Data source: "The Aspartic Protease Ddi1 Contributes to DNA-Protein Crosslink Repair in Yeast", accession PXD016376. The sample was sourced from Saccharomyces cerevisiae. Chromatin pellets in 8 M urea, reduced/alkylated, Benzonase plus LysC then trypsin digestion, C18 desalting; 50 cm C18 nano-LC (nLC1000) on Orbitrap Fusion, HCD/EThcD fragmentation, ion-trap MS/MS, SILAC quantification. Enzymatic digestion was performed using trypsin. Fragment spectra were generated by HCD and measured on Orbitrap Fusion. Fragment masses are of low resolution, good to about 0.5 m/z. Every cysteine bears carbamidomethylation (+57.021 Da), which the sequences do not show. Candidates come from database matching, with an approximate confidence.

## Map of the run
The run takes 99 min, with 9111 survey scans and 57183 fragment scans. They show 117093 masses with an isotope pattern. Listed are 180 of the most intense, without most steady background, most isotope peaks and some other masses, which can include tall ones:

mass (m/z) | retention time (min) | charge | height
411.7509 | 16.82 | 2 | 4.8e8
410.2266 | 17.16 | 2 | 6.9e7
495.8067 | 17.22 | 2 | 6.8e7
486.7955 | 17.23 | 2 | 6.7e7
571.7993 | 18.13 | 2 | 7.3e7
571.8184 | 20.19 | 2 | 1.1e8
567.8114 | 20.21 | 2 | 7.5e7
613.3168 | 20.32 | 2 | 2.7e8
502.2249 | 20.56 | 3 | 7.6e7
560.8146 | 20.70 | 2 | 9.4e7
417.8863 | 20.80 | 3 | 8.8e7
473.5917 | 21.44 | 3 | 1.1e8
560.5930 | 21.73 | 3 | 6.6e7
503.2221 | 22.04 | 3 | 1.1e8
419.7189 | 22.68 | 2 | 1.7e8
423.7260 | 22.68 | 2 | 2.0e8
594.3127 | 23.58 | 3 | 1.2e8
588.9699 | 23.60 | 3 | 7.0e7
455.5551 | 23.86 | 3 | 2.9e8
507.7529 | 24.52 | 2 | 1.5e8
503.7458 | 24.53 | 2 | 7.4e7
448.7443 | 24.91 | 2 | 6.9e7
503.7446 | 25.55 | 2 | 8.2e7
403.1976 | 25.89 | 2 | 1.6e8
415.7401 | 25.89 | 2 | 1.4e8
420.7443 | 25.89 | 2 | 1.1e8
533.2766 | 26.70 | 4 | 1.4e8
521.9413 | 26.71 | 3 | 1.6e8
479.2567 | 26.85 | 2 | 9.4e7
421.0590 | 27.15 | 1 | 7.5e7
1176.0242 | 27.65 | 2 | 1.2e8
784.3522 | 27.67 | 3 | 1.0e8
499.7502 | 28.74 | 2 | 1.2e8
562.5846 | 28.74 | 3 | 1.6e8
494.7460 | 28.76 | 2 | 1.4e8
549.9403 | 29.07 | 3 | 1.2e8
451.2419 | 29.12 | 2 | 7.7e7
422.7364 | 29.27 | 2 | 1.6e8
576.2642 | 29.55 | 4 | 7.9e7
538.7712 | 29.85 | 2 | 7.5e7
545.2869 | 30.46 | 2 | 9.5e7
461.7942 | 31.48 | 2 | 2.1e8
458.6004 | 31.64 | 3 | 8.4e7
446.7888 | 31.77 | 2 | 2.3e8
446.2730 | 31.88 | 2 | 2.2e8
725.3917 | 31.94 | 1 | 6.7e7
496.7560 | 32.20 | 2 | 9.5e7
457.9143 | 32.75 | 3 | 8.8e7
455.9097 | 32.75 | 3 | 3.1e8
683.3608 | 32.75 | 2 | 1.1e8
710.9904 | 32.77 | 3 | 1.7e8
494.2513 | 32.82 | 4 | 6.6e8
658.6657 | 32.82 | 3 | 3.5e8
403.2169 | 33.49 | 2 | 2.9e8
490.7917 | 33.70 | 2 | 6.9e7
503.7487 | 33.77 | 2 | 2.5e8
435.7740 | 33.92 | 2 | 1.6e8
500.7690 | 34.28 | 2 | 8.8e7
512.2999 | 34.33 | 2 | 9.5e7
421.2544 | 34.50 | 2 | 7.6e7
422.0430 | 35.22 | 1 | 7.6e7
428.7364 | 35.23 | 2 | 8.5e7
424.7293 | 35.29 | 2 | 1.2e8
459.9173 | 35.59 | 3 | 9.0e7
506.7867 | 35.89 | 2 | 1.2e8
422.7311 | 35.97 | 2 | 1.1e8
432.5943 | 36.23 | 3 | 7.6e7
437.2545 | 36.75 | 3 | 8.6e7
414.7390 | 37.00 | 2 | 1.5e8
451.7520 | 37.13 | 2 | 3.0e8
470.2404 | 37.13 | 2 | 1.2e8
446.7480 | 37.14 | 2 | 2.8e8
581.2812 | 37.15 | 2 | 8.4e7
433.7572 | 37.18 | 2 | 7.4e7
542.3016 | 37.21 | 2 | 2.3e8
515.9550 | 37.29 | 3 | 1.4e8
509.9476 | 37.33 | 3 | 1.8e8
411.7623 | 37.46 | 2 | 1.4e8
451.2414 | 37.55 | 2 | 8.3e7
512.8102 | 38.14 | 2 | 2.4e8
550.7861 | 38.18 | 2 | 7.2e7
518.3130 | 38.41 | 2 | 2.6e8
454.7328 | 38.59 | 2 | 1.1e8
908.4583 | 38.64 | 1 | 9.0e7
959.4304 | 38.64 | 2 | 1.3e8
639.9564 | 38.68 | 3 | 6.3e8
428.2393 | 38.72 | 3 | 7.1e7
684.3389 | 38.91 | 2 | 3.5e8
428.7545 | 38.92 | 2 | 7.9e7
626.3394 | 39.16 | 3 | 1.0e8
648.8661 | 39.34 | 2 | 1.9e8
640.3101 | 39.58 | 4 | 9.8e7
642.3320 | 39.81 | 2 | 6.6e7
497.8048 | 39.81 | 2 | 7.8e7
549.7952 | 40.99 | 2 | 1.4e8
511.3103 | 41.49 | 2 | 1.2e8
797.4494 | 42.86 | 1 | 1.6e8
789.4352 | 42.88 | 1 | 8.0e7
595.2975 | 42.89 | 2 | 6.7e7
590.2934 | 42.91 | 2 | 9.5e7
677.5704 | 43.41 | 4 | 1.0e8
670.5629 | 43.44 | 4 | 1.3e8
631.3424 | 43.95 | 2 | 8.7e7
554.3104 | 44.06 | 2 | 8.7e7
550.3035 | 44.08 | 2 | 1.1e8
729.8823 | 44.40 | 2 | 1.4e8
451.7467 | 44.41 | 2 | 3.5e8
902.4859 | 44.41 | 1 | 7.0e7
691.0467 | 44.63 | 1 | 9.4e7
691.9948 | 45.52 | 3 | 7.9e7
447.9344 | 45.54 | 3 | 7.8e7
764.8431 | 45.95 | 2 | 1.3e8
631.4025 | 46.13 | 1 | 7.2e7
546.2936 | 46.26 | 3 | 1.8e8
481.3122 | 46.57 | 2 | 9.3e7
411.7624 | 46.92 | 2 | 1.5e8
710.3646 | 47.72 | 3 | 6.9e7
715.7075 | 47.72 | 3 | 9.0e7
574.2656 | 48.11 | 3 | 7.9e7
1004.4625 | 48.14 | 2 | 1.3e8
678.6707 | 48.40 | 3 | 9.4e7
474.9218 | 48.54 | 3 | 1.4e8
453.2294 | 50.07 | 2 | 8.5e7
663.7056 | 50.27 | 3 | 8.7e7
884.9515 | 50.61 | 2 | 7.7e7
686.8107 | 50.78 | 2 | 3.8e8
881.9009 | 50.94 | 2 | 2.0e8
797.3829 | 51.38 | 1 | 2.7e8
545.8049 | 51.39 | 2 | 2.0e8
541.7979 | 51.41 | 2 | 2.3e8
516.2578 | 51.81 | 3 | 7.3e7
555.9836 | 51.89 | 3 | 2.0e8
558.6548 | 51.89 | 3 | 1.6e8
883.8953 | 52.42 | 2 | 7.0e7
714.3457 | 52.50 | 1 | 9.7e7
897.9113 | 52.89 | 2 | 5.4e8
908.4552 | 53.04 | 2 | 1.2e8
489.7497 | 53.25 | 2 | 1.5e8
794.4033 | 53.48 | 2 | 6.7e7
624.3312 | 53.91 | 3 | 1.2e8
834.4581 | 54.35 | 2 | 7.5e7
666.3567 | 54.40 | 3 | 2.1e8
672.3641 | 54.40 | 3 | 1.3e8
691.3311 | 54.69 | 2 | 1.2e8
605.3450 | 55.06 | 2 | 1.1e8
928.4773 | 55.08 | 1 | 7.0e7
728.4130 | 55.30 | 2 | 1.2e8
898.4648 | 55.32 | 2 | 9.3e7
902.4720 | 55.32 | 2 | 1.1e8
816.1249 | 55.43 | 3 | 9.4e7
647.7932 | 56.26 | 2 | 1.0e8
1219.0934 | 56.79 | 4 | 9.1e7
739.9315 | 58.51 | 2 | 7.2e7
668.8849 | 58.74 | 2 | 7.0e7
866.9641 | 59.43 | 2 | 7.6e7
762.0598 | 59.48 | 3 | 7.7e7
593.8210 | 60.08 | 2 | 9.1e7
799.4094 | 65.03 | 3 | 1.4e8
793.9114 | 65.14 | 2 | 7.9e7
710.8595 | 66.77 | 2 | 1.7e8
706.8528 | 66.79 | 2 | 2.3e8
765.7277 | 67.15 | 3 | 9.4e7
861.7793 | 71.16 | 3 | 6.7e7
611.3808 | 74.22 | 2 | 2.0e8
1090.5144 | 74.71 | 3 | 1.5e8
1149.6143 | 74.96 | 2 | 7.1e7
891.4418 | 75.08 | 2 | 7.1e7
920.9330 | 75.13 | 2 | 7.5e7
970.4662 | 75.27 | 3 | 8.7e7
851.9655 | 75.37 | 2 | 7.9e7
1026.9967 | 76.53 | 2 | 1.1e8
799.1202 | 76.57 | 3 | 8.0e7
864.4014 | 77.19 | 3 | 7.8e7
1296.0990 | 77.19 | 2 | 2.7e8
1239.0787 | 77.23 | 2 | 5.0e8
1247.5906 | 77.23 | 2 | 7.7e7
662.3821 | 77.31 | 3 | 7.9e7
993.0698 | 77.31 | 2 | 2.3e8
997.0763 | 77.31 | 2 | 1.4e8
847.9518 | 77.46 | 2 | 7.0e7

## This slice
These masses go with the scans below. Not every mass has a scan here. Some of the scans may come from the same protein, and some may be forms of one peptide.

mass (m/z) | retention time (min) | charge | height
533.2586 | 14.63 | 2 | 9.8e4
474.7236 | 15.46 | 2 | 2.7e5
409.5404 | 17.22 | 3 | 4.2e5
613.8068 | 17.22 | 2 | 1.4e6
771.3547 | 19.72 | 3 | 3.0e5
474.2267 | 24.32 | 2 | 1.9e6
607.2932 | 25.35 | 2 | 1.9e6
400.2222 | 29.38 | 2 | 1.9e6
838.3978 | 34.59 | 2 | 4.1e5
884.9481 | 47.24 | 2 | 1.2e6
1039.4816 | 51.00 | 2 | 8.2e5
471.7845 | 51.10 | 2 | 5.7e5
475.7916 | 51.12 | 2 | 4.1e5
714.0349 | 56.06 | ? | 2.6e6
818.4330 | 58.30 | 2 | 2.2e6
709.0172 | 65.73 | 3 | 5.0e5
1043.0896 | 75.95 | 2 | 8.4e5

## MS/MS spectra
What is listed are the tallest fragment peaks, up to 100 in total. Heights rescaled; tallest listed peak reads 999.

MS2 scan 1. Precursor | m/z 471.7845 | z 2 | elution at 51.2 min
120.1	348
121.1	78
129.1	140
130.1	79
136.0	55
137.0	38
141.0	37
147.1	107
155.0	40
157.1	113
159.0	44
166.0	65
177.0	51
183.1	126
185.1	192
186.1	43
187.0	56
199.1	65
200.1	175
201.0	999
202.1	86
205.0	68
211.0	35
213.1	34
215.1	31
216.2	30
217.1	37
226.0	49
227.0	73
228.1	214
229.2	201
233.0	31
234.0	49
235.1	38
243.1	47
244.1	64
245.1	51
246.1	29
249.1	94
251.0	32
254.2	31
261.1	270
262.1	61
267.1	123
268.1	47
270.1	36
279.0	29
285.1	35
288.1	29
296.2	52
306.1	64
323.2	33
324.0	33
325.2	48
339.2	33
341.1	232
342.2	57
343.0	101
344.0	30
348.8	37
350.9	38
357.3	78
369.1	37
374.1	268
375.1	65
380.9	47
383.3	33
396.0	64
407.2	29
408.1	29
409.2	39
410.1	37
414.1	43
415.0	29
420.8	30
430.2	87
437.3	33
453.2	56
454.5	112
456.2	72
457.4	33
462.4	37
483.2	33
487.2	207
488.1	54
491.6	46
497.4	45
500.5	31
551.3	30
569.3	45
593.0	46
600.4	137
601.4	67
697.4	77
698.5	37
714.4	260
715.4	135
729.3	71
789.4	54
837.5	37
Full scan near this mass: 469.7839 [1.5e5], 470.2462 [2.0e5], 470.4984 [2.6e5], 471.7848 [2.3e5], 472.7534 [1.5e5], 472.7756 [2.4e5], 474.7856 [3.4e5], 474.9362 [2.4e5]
Matched peaks: {"y1 +K": 147.1, "y2 +N": 261.1, "y3 +L": 374.1, "y4 +I": 487.2, "y5 +L": 600.4, "y6 +N": 714.4, "b3 +DLN": 343.0, "b4 +L": 456.2, "b5 +I": 569.3, "y1-H2O": 129.1, "b2-H2O": 211.0, "b5-H2O": 551.3, "a2": 201.0, "y3 13C": 375.1, "y4 13C": 488.1, "y5 13C": 601.4, "y6 13C": 715.4}
First choice: DLNLILNK, probability 99%
Source protein: Nucleoporin NUP82 (NUP82, P40368)

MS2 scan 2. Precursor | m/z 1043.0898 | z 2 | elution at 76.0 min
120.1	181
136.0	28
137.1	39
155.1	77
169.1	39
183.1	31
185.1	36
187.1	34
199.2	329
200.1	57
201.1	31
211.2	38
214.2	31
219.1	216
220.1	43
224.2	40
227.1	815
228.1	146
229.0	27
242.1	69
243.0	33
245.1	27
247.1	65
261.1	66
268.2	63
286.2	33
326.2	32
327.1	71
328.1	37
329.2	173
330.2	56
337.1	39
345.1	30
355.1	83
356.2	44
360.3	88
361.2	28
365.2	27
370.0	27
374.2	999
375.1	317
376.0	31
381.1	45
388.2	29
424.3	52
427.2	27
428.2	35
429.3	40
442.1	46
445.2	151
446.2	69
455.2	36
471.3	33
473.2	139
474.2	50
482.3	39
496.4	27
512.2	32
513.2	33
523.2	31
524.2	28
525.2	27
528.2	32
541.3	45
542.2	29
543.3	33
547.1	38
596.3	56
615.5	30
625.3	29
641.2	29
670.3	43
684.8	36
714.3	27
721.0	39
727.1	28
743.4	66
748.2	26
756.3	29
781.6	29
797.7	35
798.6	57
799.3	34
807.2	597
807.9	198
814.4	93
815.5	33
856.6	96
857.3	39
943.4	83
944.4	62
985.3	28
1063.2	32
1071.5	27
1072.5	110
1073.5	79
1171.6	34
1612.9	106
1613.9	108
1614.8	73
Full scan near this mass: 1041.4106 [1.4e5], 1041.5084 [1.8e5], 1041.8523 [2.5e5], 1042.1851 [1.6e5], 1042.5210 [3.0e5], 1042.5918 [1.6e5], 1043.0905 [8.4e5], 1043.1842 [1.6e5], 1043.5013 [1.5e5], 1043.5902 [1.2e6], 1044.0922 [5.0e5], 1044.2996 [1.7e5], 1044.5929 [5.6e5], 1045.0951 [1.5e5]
Matched peaks: {"y1 +K(+8)": 155.1, "y2 +I": 268.2, "y3 +L": 381.1, "y4 +T": 482.3, "y5 +N": 596.3, "y6 +F": 743.4, "y7 +A": 814.4, "y8 +E": 943.4, "y9 +E": 1072.5, "y10 +V": 1171.6, "y15": 1612.9, "y15^2+": 807.2, "y16^2+ +V": 856.6, "b2 +LI": 227.1, "b3 +F": 374.2, "b4 +V": 473.2, "b7 +PGS": 714.3, "y1-H2O": 137.1, "b4-H2O": 455.2, "a2": 199.2, "a4": 445.2, "imm F": 120.1, "b3 13C": 375.1, "b4 13C": 474.2, "y7 13C": 815.5, "y8 13C": 944.4, "y9 13C": 1073.5, "y15 13C": 1613.9}
First choice: LIFVPGSISVEEAFNTLIK(+8), probability 99%
Source protein: Protein SDS24 (SDS24, P38314)

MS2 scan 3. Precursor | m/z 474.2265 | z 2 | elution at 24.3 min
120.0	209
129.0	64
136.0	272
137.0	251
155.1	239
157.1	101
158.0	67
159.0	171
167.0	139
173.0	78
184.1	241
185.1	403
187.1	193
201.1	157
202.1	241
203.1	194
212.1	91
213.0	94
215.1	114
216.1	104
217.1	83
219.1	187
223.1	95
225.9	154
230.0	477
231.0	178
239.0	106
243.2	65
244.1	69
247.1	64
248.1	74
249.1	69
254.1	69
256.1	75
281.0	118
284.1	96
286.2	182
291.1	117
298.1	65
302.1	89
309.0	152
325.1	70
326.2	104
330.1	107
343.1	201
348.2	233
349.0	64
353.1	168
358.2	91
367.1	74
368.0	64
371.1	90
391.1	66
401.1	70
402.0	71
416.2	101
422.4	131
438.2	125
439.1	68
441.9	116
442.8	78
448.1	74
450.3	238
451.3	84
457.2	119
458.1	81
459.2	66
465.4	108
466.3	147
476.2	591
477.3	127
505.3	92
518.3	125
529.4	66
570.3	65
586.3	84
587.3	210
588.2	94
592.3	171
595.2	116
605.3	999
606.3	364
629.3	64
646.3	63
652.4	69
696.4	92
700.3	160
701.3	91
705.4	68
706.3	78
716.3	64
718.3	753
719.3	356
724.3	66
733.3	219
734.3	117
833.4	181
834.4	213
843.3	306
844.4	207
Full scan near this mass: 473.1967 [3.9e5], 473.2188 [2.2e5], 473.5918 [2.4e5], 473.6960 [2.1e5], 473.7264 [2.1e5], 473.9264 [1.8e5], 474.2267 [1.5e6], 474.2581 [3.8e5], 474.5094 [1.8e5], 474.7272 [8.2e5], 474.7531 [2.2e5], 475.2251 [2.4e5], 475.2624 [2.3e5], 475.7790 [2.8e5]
Matched peaks: {"y1 +R(+10)": 185.1, "y2 +Y": 348.2, "y3 +Q": 476.2, "y4 +E": 605.3, "y5 +L": 718.3, "y6 +D": 833.4, "b2 +ND": 230.0, "b3 +L": 343.1, "y1-H2O": 167.0, "y2-H2O": 330.1, "y4-H2O": 587.3, "y5-H2O": 700.3, "b2-H2O": 212.1, "b2-NH3": 213.0, "b3-H2O": 325.1, "b3-NH3": 326.2, "a2": 202.1, "p-H2O^2+": 465.4, "imm Y": 136.0, "y3 13C": 477.3, "y4 13C": 606.3, "y5 13C": 719.3}
First choice: NDLEQYR(+10), probability 99%
Source protein: V-type proton ATPase subunit a, vacuolar isoform (VPH1, P32563)

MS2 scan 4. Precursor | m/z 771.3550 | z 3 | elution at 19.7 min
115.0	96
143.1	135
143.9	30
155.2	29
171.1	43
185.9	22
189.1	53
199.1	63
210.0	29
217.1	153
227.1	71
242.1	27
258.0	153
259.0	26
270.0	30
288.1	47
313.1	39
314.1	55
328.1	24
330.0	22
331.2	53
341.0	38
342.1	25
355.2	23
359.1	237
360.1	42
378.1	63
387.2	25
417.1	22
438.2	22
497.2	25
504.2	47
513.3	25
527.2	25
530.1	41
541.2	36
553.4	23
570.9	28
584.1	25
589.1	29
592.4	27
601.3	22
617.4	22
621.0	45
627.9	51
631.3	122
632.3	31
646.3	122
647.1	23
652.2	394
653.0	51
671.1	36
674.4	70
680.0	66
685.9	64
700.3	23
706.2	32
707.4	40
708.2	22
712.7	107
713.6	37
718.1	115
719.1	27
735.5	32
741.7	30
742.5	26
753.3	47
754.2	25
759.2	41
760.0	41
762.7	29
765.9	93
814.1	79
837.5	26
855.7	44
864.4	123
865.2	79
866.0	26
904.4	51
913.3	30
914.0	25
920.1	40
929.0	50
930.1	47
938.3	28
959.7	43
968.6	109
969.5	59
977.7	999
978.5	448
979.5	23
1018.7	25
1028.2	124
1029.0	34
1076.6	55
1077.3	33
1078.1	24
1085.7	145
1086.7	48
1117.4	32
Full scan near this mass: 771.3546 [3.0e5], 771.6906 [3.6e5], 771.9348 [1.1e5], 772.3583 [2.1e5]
Matched peaks: {"y5": 631.3, "y12^2+": 712.7, "y15^2+ +TSD": 864.4, "y17^2+ +PE": 977.7, "y17^3+": 652.2, "y18^2+ +T": 1028.2, "y19^2+ +D": 1085.7, "b2 +AA": 143.1, "b3 +D": 258.0, "b4 +T": 359.1, "y17-H2O^2+": 968.6, "y19-H2O^3+": 718.1, "a2": 115.0, "b4 13C": 360.1, "y5 13C": 632.3}
First choice: AADTPETSDAVHTEQKPEEEK, probability 99%
Source protein: RNA polymerase II-associated protein 1 (PAF1, P38351)

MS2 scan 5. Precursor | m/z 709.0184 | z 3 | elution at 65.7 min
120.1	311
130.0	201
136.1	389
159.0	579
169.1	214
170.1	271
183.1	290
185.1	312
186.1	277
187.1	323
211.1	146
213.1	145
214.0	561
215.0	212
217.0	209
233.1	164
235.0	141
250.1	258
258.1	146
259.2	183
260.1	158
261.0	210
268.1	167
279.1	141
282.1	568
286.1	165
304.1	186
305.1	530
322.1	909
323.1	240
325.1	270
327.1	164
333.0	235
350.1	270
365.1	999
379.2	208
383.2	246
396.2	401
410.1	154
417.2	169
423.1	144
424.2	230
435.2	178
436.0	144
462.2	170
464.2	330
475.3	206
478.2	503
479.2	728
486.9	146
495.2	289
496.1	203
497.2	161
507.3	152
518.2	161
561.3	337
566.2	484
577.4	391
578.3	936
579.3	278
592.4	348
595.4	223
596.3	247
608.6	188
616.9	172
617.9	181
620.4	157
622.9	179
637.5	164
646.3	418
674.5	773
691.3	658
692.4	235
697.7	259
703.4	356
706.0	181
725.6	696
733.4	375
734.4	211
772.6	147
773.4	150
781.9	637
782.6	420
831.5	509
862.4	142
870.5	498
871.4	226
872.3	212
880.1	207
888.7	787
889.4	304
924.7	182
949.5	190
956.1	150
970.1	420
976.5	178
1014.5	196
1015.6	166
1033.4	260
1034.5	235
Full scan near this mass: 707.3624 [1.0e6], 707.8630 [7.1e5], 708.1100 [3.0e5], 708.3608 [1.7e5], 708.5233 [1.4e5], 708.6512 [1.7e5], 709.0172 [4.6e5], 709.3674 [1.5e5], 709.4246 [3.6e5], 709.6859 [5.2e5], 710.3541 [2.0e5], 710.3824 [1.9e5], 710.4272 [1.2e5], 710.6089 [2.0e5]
Matched peaks: {"y1 +R(+10)": 185.1, "y5": 646.3, "y6 +S": 733.4, "y7 +H": 870.5, "y8 +Y": 1033.4, "y12^2+": 725.6, "y13^2+ +L": 781.9, "y14^2+ +V": 831.5, "y15^2+ +N": 888.7, "y16^2+ +Y": 970.1, "b2 +WY": 350.1, "b3 +N": 464.2, "a2": 322.1, "p-H2O^3+": 703.4, "imm F": 120.1, "imm Y": 136.1, "imm W": 159.0, "y6 13C": 734.4, "y7 13C": 871.4}
First choice: WYNVLTDSLYHSLNFSR(+10), probability 99%
Source protein: Nucleoporin NUP82 (NUP82, P40368)

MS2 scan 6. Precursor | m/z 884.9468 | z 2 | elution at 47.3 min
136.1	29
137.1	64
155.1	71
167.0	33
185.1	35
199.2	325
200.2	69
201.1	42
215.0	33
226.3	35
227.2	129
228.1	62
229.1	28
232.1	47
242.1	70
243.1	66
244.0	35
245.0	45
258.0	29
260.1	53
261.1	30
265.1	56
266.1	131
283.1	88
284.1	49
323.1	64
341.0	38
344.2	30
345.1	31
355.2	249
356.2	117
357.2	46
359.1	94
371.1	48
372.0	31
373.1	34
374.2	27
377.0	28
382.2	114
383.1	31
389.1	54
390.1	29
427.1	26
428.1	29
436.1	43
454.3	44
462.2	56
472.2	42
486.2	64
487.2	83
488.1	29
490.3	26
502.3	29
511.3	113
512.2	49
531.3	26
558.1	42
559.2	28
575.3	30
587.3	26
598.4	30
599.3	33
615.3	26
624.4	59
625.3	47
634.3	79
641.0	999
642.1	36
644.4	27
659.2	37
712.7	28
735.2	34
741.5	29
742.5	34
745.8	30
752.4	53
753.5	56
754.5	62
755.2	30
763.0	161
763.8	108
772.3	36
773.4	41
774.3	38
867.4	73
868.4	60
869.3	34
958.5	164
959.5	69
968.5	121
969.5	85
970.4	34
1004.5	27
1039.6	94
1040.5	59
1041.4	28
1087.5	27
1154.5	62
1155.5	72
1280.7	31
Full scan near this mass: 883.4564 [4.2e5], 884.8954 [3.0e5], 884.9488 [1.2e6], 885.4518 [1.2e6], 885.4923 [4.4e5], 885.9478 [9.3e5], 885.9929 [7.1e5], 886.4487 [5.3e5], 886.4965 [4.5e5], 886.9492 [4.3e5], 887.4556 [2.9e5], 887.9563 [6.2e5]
Matched peaks: {"y1 +K(+8)": 155.1, "y2 +Q": 283.1, "y3 +V": 382.2, "y4 +E": 511.3, "y5 +I": 624.4, "y6 +Q": 752.4, "y7 +D": 867.4, "y8 +T": 968.5, "y9 +A": 1039.6, "y10 +D": 1154.5, "b2 +LI": 227.2, "b3 +Q": 355.2, "b4 +M": 486.2, "b5 +E": 615.3, "y1-H2O": 137.1, "y2-NH3": 266.1, "y13-H2O^2+": 763.0, "b5-NH3": 598.4, "a2": 199.2, "a5": 587.3, "a7": 773.4, "y3 13C": 383.1, "y4 13C": 512.2, "y8 13C": 969.5, "y9 13C": 1040.5}
First choice: LIQMEDATDQIEVQK(+8), probability 99%
Source protein: V-type proton ATPase subunit a, vacuolar isoform (VPH1, P32563)

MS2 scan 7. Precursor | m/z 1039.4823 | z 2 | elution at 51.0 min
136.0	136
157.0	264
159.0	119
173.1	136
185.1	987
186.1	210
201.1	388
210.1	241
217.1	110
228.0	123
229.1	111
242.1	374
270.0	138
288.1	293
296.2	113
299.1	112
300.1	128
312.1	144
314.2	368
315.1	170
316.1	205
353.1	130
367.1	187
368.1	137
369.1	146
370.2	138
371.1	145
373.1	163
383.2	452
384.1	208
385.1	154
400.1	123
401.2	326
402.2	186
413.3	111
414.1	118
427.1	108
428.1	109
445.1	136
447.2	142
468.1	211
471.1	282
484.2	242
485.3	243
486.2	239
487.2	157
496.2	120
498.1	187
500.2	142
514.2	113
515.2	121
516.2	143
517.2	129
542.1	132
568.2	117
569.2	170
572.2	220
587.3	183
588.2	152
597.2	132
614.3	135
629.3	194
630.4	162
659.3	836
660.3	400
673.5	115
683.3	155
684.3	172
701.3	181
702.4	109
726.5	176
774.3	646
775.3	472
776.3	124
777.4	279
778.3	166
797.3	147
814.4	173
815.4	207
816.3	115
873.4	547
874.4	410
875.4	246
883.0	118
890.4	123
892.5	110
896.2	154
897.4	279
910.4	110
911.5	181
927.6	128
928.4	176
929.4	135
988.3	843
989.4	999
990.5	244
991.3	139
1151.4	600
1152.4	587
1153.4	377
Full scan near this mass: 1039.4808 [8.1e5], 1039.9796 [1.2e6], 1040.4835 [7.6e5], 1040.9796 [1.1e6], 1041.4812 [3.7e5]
Matched peaks: {"y2 +GR(+10)": 242.1, "y3 +E": 371.1, "y4 +N": 485.3, "y5 +S": 572.2, "y6 +S": 659.3, "y7 +D": 774.3, "y8 +V": 873.4, "y9 +D": 988.3, "y10 +Y": 1151.4, "y16^2+": 883.0, "b3 +IAE": 314.2, "b4 +S": 401.2, "b5 +L": 514.2, "b6 +D": 629.3, "b8 +AN": 814.4, "y3-H2O": 353.1, "y4-NH3": 468.1, "b3-H2O": 296.2, "b4-H2O": 383.2, "b5-H2O": 496.2, "b8-NH3": 797.3, "b9-NH3": 910.4, "a2": 157.0, "y1 or b2": 185.1, "imm Y": 136.0, "y6 13C": 660.3}
First choice: IAESLDANLYDVDSSNEGR(+10), probability 99%
Source protein: V-type proton ATPase subunit a, vacuolar isoform (VPH1, P32563)

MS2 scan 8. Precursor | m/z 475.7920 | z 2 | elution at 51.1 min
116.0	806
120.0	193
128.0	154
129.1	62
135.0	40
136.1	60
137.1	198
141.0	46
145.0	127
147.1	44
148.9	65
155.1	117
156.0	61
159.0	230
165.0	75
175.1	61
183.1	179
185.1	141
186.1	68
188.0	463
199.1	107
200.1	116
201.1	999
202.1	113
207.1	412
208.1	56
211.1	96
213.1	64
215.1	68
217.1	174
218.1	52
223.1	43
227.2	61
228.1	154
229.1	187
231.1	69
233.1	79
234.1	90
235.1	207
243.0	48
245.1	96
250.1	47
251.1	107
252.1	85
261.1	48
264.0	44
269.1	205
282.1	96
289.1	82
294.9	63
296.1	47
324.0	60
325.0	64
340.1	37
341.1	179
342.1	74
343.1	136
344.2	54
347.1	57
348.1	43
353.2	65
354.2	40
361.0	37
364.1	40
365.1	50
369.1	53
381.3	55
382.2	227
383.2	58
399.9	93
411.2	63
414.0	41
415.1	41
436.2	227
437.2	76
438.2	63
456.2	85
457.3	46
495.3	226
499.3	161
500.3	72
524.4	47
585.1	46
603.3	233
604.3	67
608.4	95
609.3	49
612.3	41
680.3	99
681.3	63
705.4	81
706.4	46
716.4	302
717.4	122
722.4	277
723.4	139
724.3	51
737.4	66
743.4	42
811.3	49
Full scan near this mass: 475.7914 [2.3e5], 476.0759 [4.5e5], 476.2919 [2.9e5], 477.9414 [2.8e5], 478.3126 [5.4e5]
Compared with scan 1, this peptide measures about 8.01 Da heavier. Shared peaks include scan 1's b3 and b4. Moved by the same mass: scan 1's y1 to 155.1, y2 to 269.1, y3 to 382.2, y4 to 495.3, y5 to 608.4.
Matched peaks: {"y1 +K(+8)": 155.1, "y2 +N": 269.1, "y3 +L": 382.2, "y4 +I": 495.3, "y5 +L": 608.4, "y6 +N": 722.4, "b2 +DL": 229.1, "b3 +N": 343.1, "b4 +L": 456.2, "y1-H2O": 137.1, "y2-H2O": 251.1, "y6-NH3": 705.4, "b2-H2O": 211.1, "b3-H2O": 325.0, "a2": 201.1, "y3 13C": 383.2, "y5 13C": 609.3, "y6-NH3 13C": 706.4, "y6 13C": 723.4}
First choice: DLNLILNK(+8), probability 99%
Source protein: Nucleoporin NUP82 (NUP82, P40368)

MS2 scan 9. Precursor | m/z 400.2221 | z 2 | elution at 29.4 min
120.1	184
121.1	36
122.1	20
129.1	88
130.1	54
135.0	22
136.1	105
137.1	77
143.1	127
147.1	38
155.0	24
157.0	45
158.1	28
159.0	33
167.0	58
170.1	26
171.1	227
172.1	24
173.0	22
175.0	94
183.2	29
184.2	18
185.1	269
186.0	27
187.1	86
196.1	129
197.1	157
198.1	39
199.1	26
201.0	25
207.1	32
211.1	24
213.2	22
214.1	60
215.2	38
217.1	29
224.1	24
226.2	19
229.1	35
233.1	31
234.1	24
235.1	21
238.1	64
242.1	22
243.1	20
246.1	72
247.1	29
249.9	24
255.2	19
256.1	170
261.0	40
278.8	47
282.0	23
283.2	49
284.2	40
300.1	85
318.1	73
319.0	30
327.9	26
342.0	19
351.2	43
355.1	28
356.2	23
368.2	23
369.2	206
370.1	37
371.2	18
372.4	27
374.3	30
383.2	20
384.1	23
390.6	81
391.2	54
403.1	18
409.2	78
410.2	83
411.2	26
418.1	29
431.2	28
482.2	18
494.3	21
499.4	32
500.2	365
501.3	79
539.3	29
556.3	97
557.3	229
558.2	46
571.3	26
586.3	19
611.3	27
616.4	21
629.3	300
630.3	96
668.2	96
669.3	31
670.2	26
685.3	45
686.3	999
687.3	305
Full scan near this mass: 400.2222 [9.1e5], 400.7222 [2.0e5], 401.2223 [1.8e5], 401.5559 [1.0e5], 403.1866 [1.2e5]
Matched peaks: {"y1 +R(+10)": 185.1, "y2 +A": 256.1, "y3 +I": 369.2, "y4 +M": 500.2, "y5 +E": 629.3, "y6 +G": 686.3, "b2 +LG": 171.1, "b3 +E": 300.1, "b4 +M": 431.2, "y1-H2O": 167.0, "y2-H2O": 238.1, "y3-H2O": 351.2, "y5-H2O": 611.3, "y6-H2O": 668.2, "a2": 143.1, "y3 13C": 370.1, "y4 13C": 501.3, "y5 13C": 630.3, "y6 13C": 687.3}
First choice: LGEMIAR(+10), probability 99%
Source protein: V-type proton ATPase subunit a, vacuolar isoform (VPH1, P32563)

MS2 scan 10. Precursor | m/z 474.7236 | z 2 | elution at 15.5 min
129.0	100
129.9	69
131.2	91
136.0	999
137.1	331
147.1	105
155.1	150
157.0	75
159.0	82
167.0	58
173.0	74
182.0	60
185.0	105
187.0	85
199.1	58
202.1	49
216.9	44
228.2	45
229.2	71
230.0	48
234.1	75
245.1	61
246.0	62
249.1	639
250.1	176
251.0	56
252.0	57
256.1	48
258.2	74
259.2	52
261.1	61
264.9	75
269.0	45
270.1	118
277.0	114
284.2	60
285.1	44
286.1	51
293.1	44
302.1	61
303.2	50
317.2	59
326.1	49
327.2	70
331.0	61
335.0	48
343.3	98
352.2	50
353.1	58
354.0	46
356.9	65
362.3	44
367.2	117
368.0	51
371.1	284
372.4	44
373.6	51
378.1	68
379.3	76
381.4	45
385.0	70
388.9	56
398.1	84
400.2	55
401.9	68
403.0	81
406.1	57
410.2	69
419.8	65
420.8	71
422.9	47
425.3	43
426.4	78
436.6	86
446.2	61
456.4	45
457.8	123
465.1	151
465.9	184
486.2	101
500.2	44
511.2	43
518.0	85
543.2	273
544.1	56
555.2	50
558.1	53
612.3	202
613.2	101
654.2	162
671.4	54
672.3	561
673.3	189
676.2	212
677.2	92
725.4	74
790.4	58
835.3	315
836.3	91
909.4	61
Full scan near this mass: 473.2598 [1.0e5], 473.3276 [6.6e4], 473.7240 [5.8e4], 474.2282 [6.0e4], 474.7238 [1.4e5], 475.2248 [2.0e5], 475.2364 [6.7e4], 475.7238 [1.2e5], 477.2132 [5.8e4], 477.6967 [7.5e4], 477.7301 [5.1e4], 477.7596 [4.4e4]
Matched peaks: {"y1 +K(+8)": 155.1, "y2 +D": 270.1, "y3 +T": 371.1, "y4 +D": 486.2, "y5 +G": 543.2, "y6 +E": 672.3, "y7 +Y": 835.3, "b2 +LY": 277.0, "b3 +E": 406.1, "a2": 249.1, "a3": 378.1, "p-H2O^2+": 465.9, "imm Y": 136.0, "y5 13C": 544.1, "y6 13C": 673.3, "y7 13C": 836.3}
First choice: LYEGDTDK(+8), probability 99%
Source protein: V-type proton ATPase subunit a, vacuolar isoform (VPH1, P32563)

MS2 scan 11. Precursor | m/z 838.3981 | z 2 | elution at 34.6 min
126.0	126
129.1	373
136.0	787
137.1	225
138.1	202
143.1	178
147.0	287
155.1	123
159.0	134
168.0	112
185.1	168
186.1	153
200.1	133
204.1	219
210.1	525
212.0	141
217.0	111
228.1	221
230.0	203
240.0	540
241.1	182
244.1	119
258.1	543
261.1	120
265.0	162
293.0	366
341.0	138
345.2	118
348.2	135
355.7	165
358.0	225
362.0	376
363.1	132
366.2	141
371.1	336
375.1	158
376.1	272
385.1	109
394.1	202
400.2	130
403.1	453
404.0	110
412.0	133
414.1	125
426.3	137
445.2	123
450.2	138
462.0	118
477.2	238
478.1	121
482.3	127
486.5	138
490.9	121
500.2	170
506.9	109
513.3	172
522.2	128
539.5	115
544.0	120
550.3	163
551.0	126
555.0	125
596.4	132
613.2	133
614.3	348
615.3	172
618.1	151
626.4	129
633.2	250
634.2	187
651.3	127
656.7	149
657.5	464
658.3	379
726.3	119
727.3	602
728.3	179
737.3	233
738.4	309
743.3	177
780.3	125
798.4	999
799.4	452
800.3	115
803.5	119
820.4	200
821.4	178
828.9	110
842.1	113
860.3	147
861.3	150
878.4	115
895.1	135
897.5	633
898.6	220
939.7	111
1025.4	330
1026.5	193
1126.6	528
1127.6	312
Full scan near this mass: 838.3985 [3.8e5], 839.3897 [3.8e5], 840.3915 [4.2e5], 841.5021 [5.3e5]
Matched peaks: {"y1 +K(+8)": 155.1, "y3 +SE": 371.1, "y4 +E": 500.2, "y5 +N": 614.3, "y6 +L": 727.3, "y7 +A": 798.4, "y8 +V": 897.5, "y9 +Q": 1025.4, "y9^2+": 513.3, "y10 +T": 1126.6, "b2 +EQ": 258.1, "b4 +YE": 550.3, "b5 +T": 651.3, "b7 +QV": 878.4, "y7-H2O": 780.3, "b2-H2O": 240.0, "b3-H2O": 403.1, "b5-H2O": 633.2, "b7-H2O": 860.3, "b7-NH3": 861.3, "a2": 230.0, "a4": 522.2, "imm Y": 136.0, "y5 13C": 615.3, "y6 13C": 728.3, "y7 13C": 799.4, "y8 13C": 898.6, "y9 13C": 1026.5, "y10 13C": 1127.6}
First choice: EQYETQVALNESEK(+8), probability 99%
Source protein: Ubiquitin carboxyl-terminal hydrolase 6 (UBP6, P43593)

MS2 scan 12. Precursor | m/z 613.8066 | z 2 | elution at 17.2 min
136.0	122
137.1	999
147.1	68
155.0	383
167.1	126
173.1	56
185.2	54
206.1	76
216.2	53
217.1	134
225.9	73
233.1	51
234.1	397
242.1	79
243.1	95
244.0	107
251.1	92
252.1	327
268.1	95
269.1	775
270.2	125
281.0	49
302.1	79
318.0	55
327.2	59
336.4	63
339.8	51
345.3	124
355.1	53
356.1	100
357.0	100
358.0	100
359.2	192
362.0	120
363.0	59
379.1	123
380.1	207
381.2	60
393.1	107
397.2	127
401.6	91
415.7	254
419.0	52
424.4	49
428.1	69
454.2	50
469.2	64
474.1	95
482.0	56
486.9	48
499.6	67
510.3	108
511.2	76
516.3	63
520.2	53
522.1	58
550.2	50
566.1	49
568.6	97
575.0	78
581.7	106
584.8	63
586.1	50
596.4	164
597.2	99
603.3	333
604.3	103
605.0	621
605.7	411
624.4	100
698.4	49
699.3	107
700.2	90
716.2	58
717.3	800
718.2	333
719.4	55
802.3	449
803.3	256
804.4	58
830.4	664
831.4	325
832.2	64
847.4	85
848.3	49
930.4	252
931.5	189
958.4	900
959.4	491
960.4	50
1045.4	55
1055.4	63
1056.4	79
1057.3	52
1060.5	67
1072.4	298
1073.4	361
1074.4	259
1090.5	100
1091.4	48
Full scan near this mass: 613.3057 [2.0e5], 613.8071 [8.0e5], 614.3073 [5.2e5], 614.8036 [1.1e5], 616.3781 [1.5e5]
Matched peaks: {"y1 +K(+8)": 155.0, "y2 +N": 269.1, "y3 +Q": 397.2, "y4 +L": 510.3, "y5 +N": 624.4, "y8 +CFE": 1060.5, "b2 +R(+10)C": 327.2, "b3 +F": 474.1, "b4 +E": 603.3, "b5 +N": 717.3, "b5^2+": 359.2, "b6 +L": 830.4, "b6^2+": 415.7, "b7 +Q": 958.4, "b8 +N": 1072.4, "y1-H2O": 137.1, "y2-H2O": 251.1, "y2-NH3": 252.1, "y3-H2O": 379.1, "y3-NH3": 380.1, "b4-NH3": 586.1, "b5-H2O": 699.3, "b8-NH3": 1055.4, "a7": 930.4, "p-H2O^2+": 605.0, "y3-NH3 13C": 381.2, "b4 13C": 604.3, "b5 13C": 718.2, "b6 13C": 831.4, "b7 13C": 959.4}
First choice: R(+10)CFENLQNK(+8), probability 99%
Source protein: Ubiquitin carboxyl-terminal hydrolase 6 (UBP6, P43593)

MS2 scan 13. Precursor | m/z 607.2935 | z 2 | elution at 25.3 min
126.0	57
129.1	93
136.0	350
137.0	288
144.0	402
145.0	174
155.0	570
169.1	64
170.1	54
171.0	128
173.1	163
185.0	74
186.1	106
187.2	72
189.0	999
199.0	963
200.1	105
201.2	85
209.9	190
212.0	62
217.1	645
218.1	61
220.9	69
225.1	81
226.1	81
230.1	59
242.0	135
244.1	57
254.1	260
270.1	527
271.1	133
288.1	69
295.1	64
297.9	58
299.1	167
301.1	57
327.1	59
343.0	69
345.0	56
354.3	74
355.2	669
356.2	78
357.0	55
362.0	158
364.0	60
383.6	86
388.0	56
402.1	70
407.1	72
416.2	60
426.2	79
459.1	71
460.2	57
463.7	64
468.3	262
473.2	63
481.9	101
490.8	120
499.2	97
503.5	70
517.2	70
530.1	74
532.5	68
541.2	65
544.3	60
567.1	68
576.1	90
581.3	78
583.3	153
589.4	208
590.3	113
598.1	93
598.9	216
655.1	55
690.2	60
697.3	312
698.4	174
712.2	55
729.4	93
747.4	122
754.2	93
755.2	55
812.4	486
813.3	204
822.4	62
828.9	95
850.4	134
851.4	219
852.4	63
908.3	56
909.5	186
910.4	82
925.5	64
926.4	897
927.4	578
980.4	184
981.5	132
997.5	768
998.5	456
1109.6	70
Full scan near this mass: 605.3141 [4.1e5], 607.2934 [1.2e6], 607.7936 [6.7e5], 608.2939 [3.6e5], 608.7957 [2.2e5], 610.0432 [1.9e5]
Matched peaks: {"y1 +K(+8)": 155.0, "y2 +V": 254.1, "y3 +T": 355.2, "y4 +I": 468.3, "y5 +D": 583.3, "y6 +N": 697.3, "y7 +D": 812.4, "y8 +N": 926.4, "y8^2+": 463.7, "y9 +A": 997.5, "b2 +DT": 217.1, "b3 +A": 288.1, "b4 +N": 402.1, "b5 +D": 517.2, "y9-NH3": 980.4, "b2-H2O": 199.0, "b3-H2O": 270.1, "a2": 189.0, "y9^2+ or b5-H2O": 499.2, "y3 13C": 356.2, "y6 13C": 698.4, "y7 13C": 813.3, "y8 13C": 927.4, "y9-NH3 13C": 981.5, "y9 13C": 998.5}
First choice: DTANDNDITVK(+8), probability 99%
Source protein: Ubiquitin carboxyl-terminal hydrolase 6 (UBP6, P43593)

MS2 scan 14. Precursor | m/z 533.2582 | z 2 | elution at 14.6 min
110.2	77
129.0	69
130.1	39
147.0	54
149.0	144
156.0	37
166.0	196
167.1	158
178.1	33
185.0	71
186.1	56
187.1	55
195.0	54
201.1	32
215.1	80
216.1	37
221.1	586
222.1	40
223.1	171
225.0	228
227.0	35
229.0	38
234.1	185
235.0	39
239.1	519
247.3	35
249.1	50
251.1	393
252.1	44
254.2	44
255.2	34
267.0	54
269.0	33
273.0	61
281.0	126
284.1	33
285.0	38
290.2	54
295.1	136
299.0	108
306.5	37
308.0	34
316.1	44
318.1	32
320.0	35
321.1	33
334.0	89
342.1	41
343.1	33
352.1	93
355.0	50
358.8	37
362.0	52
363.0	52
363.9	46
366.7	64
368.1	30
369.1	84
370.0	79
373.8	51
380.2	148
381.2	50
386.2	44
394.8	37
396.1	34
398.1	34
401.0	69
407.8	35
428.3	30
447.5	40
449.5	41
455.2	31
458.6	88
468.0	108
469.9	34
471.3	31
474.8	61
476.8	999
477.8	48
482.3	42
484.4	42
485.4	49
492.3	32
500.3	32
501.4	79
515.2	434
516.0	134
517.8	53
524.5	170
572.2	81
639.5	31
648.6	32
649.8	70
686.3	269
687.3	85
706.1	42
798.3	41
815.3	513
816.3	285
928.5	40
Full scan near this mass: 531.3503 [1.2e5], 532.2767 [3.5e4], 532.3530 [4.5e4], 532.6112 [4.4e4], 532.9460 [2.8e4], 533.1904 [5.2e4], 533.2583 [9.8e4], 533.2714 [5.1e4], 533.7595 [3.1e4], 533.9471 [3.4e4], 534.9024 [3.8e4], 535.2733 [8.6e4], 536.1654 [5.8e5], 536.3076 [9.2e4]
Matched peaks: {"y1 +R(+10)": 185.0, "y3 +NS": 386.2, "y4 +W": 572.2, "y5 +N": 686.3, "y6 +E": 815.3, "y7^2+ +H": 476.8, "b2 +LH": 251.1, "b3 +E": 380.2, "y2-H2O": 254.2, "y3-NH3": 369.1, "a2": 223.1, "a3": 352.1, "p-H2O^2+": 524.5, "b3 13C": 381.2, "y5 13C": 687.3, "y6 13C": 816.3}
First choice: LHENWNSR(+10), probability 99%
Source protein: Nucleoporin NUP82 (NUP82, P40368)

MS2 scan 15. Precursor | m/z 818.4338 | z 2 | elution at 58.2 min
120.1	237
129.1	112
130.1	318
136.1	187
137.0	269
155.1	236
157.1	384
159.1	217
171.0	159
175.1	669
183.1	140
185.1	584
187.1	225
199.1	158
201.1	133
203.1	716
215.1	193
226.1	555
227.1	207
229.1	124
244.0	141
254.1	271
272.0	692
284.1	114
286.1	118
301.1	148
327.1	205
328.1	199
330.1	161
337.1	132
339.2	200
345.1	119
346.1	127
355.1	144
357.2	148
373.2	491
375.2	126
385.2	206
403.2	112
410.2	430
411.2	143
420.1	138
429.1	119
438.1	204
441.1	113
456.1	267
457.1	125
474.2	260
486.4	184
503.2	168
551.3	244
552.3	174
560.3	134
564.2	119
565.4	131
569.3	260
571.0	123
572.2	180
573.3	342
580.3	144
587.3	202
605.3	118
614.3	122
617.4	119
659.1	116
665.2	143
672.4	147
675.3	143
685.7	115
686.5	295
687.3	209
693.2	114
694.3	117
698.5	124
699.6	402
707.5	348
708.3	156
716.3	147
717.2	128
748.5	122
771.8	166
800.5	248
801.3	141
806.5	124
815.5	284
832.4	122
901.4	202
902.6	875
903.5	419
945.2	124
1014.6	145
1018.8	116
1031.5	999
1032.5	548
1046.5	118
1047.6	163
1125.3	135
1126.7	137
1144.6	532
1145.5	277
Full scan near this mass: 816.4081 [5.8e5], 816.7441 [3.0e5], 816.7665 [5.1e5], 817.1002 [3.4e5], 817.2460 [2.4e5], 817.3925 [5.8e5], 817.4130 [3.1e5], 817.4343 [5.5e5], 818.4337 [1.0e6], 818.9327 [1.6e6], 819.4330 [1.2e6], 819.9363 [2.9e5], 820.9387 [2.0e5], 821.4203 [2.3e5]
Matched peaks: {"y1 +K(+8)": 155.1, "y2 +A": 226.1, "y3 +I": 339.2, "y4 +A": 410.2, "y5 +Y": 573.3, "y6 +L": 686.5, "y7 +E": 815.5, "y8 +S": 902.6, "y9 +E": 1031.5, "y10 +L": 1144.6, "b2 +TT": 203.1, "b6": 605.3, "b2-H2O": 185.1, "b3-H2O": 272.0, "b4-H2O": 373.2, "b5-H2O": 474.2, "b6-H2O": 587.3, "b7-H2O": 716.3, "a2": 175.1, "imm Y": 136.1, "y4 13C": 411.2, "y8 13C": 903.5, "y9 13C": 1032.5, "y10 13C": 1145.5}
First choice: TTSTTLESELYAIAK(+8), probability 99%
Source protein: V-type proton ATPase subunit a, vacuolar isoform (VPH1, P32563)

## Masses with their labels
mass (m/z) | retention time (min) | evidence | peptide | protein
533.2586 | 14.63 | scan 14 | LHENWNSR(+10) | NUP82
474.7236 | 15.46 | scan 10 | LYEGDTDK(+8) | VPH1
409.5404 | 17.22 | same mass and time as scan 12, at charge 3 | R(+10)CFENLQNK(+8) | UBP6
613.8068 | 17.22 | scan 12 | R(+10)CFENLQNK(+8) | UBP6
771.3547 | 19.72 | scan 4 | AADTPETSDAVHTEQKPEEEK | PAF1
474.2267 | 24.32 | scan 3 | NDLEQYR(+10) | VPH1
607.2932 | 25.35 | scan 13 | DTANDNDITVK(+8) | UBP6
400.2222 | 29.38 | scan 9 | LGEMIAR(+10) | VPH1
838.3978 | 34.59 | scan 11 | EQYETQVALNESEK(+8) | UBP6
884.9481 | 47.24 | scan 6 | LIQMEDATDQIEVQK(+8) | VPH1
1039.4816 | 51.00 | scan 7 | IAESLDANLYDVDSSNEGR(+10) | VPH1
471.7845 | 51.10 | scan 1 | DLNLILNK | NUP82
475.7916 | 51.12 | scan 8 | DLNLILNK(+8) | NUP82
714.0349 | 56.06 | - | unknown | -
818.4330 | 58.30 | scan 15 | TTSTTLESELYAIAK(+8) | VPH1
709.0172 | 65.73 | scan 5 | WYNVLTDSLYHSLNFSR(+10) | NUP82
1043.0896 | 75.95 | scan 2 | LIFVPGSISVEEAFNTLIK(+8) | SDS24

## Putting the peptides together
- Scans 1, 5, 8 and 14: 3 peptides of Nucleoporin NUP82 (NUP82, P40368). These scans cover residues 45-61, 222-229 and 259-266 of its 713 residues.
- Scans 3, 6, 7, 9, 10 and 15: 6 peptides of V-type proton ATPase subunit a, vacuolar isoform (VPH1, P32563). These scans cover residues 83-90, 121-142, 252-270, 290-304 and 353-359 of its 840 residues.
- Scans 11, 12 and 13: 3 peptides of Ubiquitin carboxyl-terminal hydrolase 6 (UBP6, P43593). These scans cover residues 166-174, 243-253 and 392-405 of its 499 residues.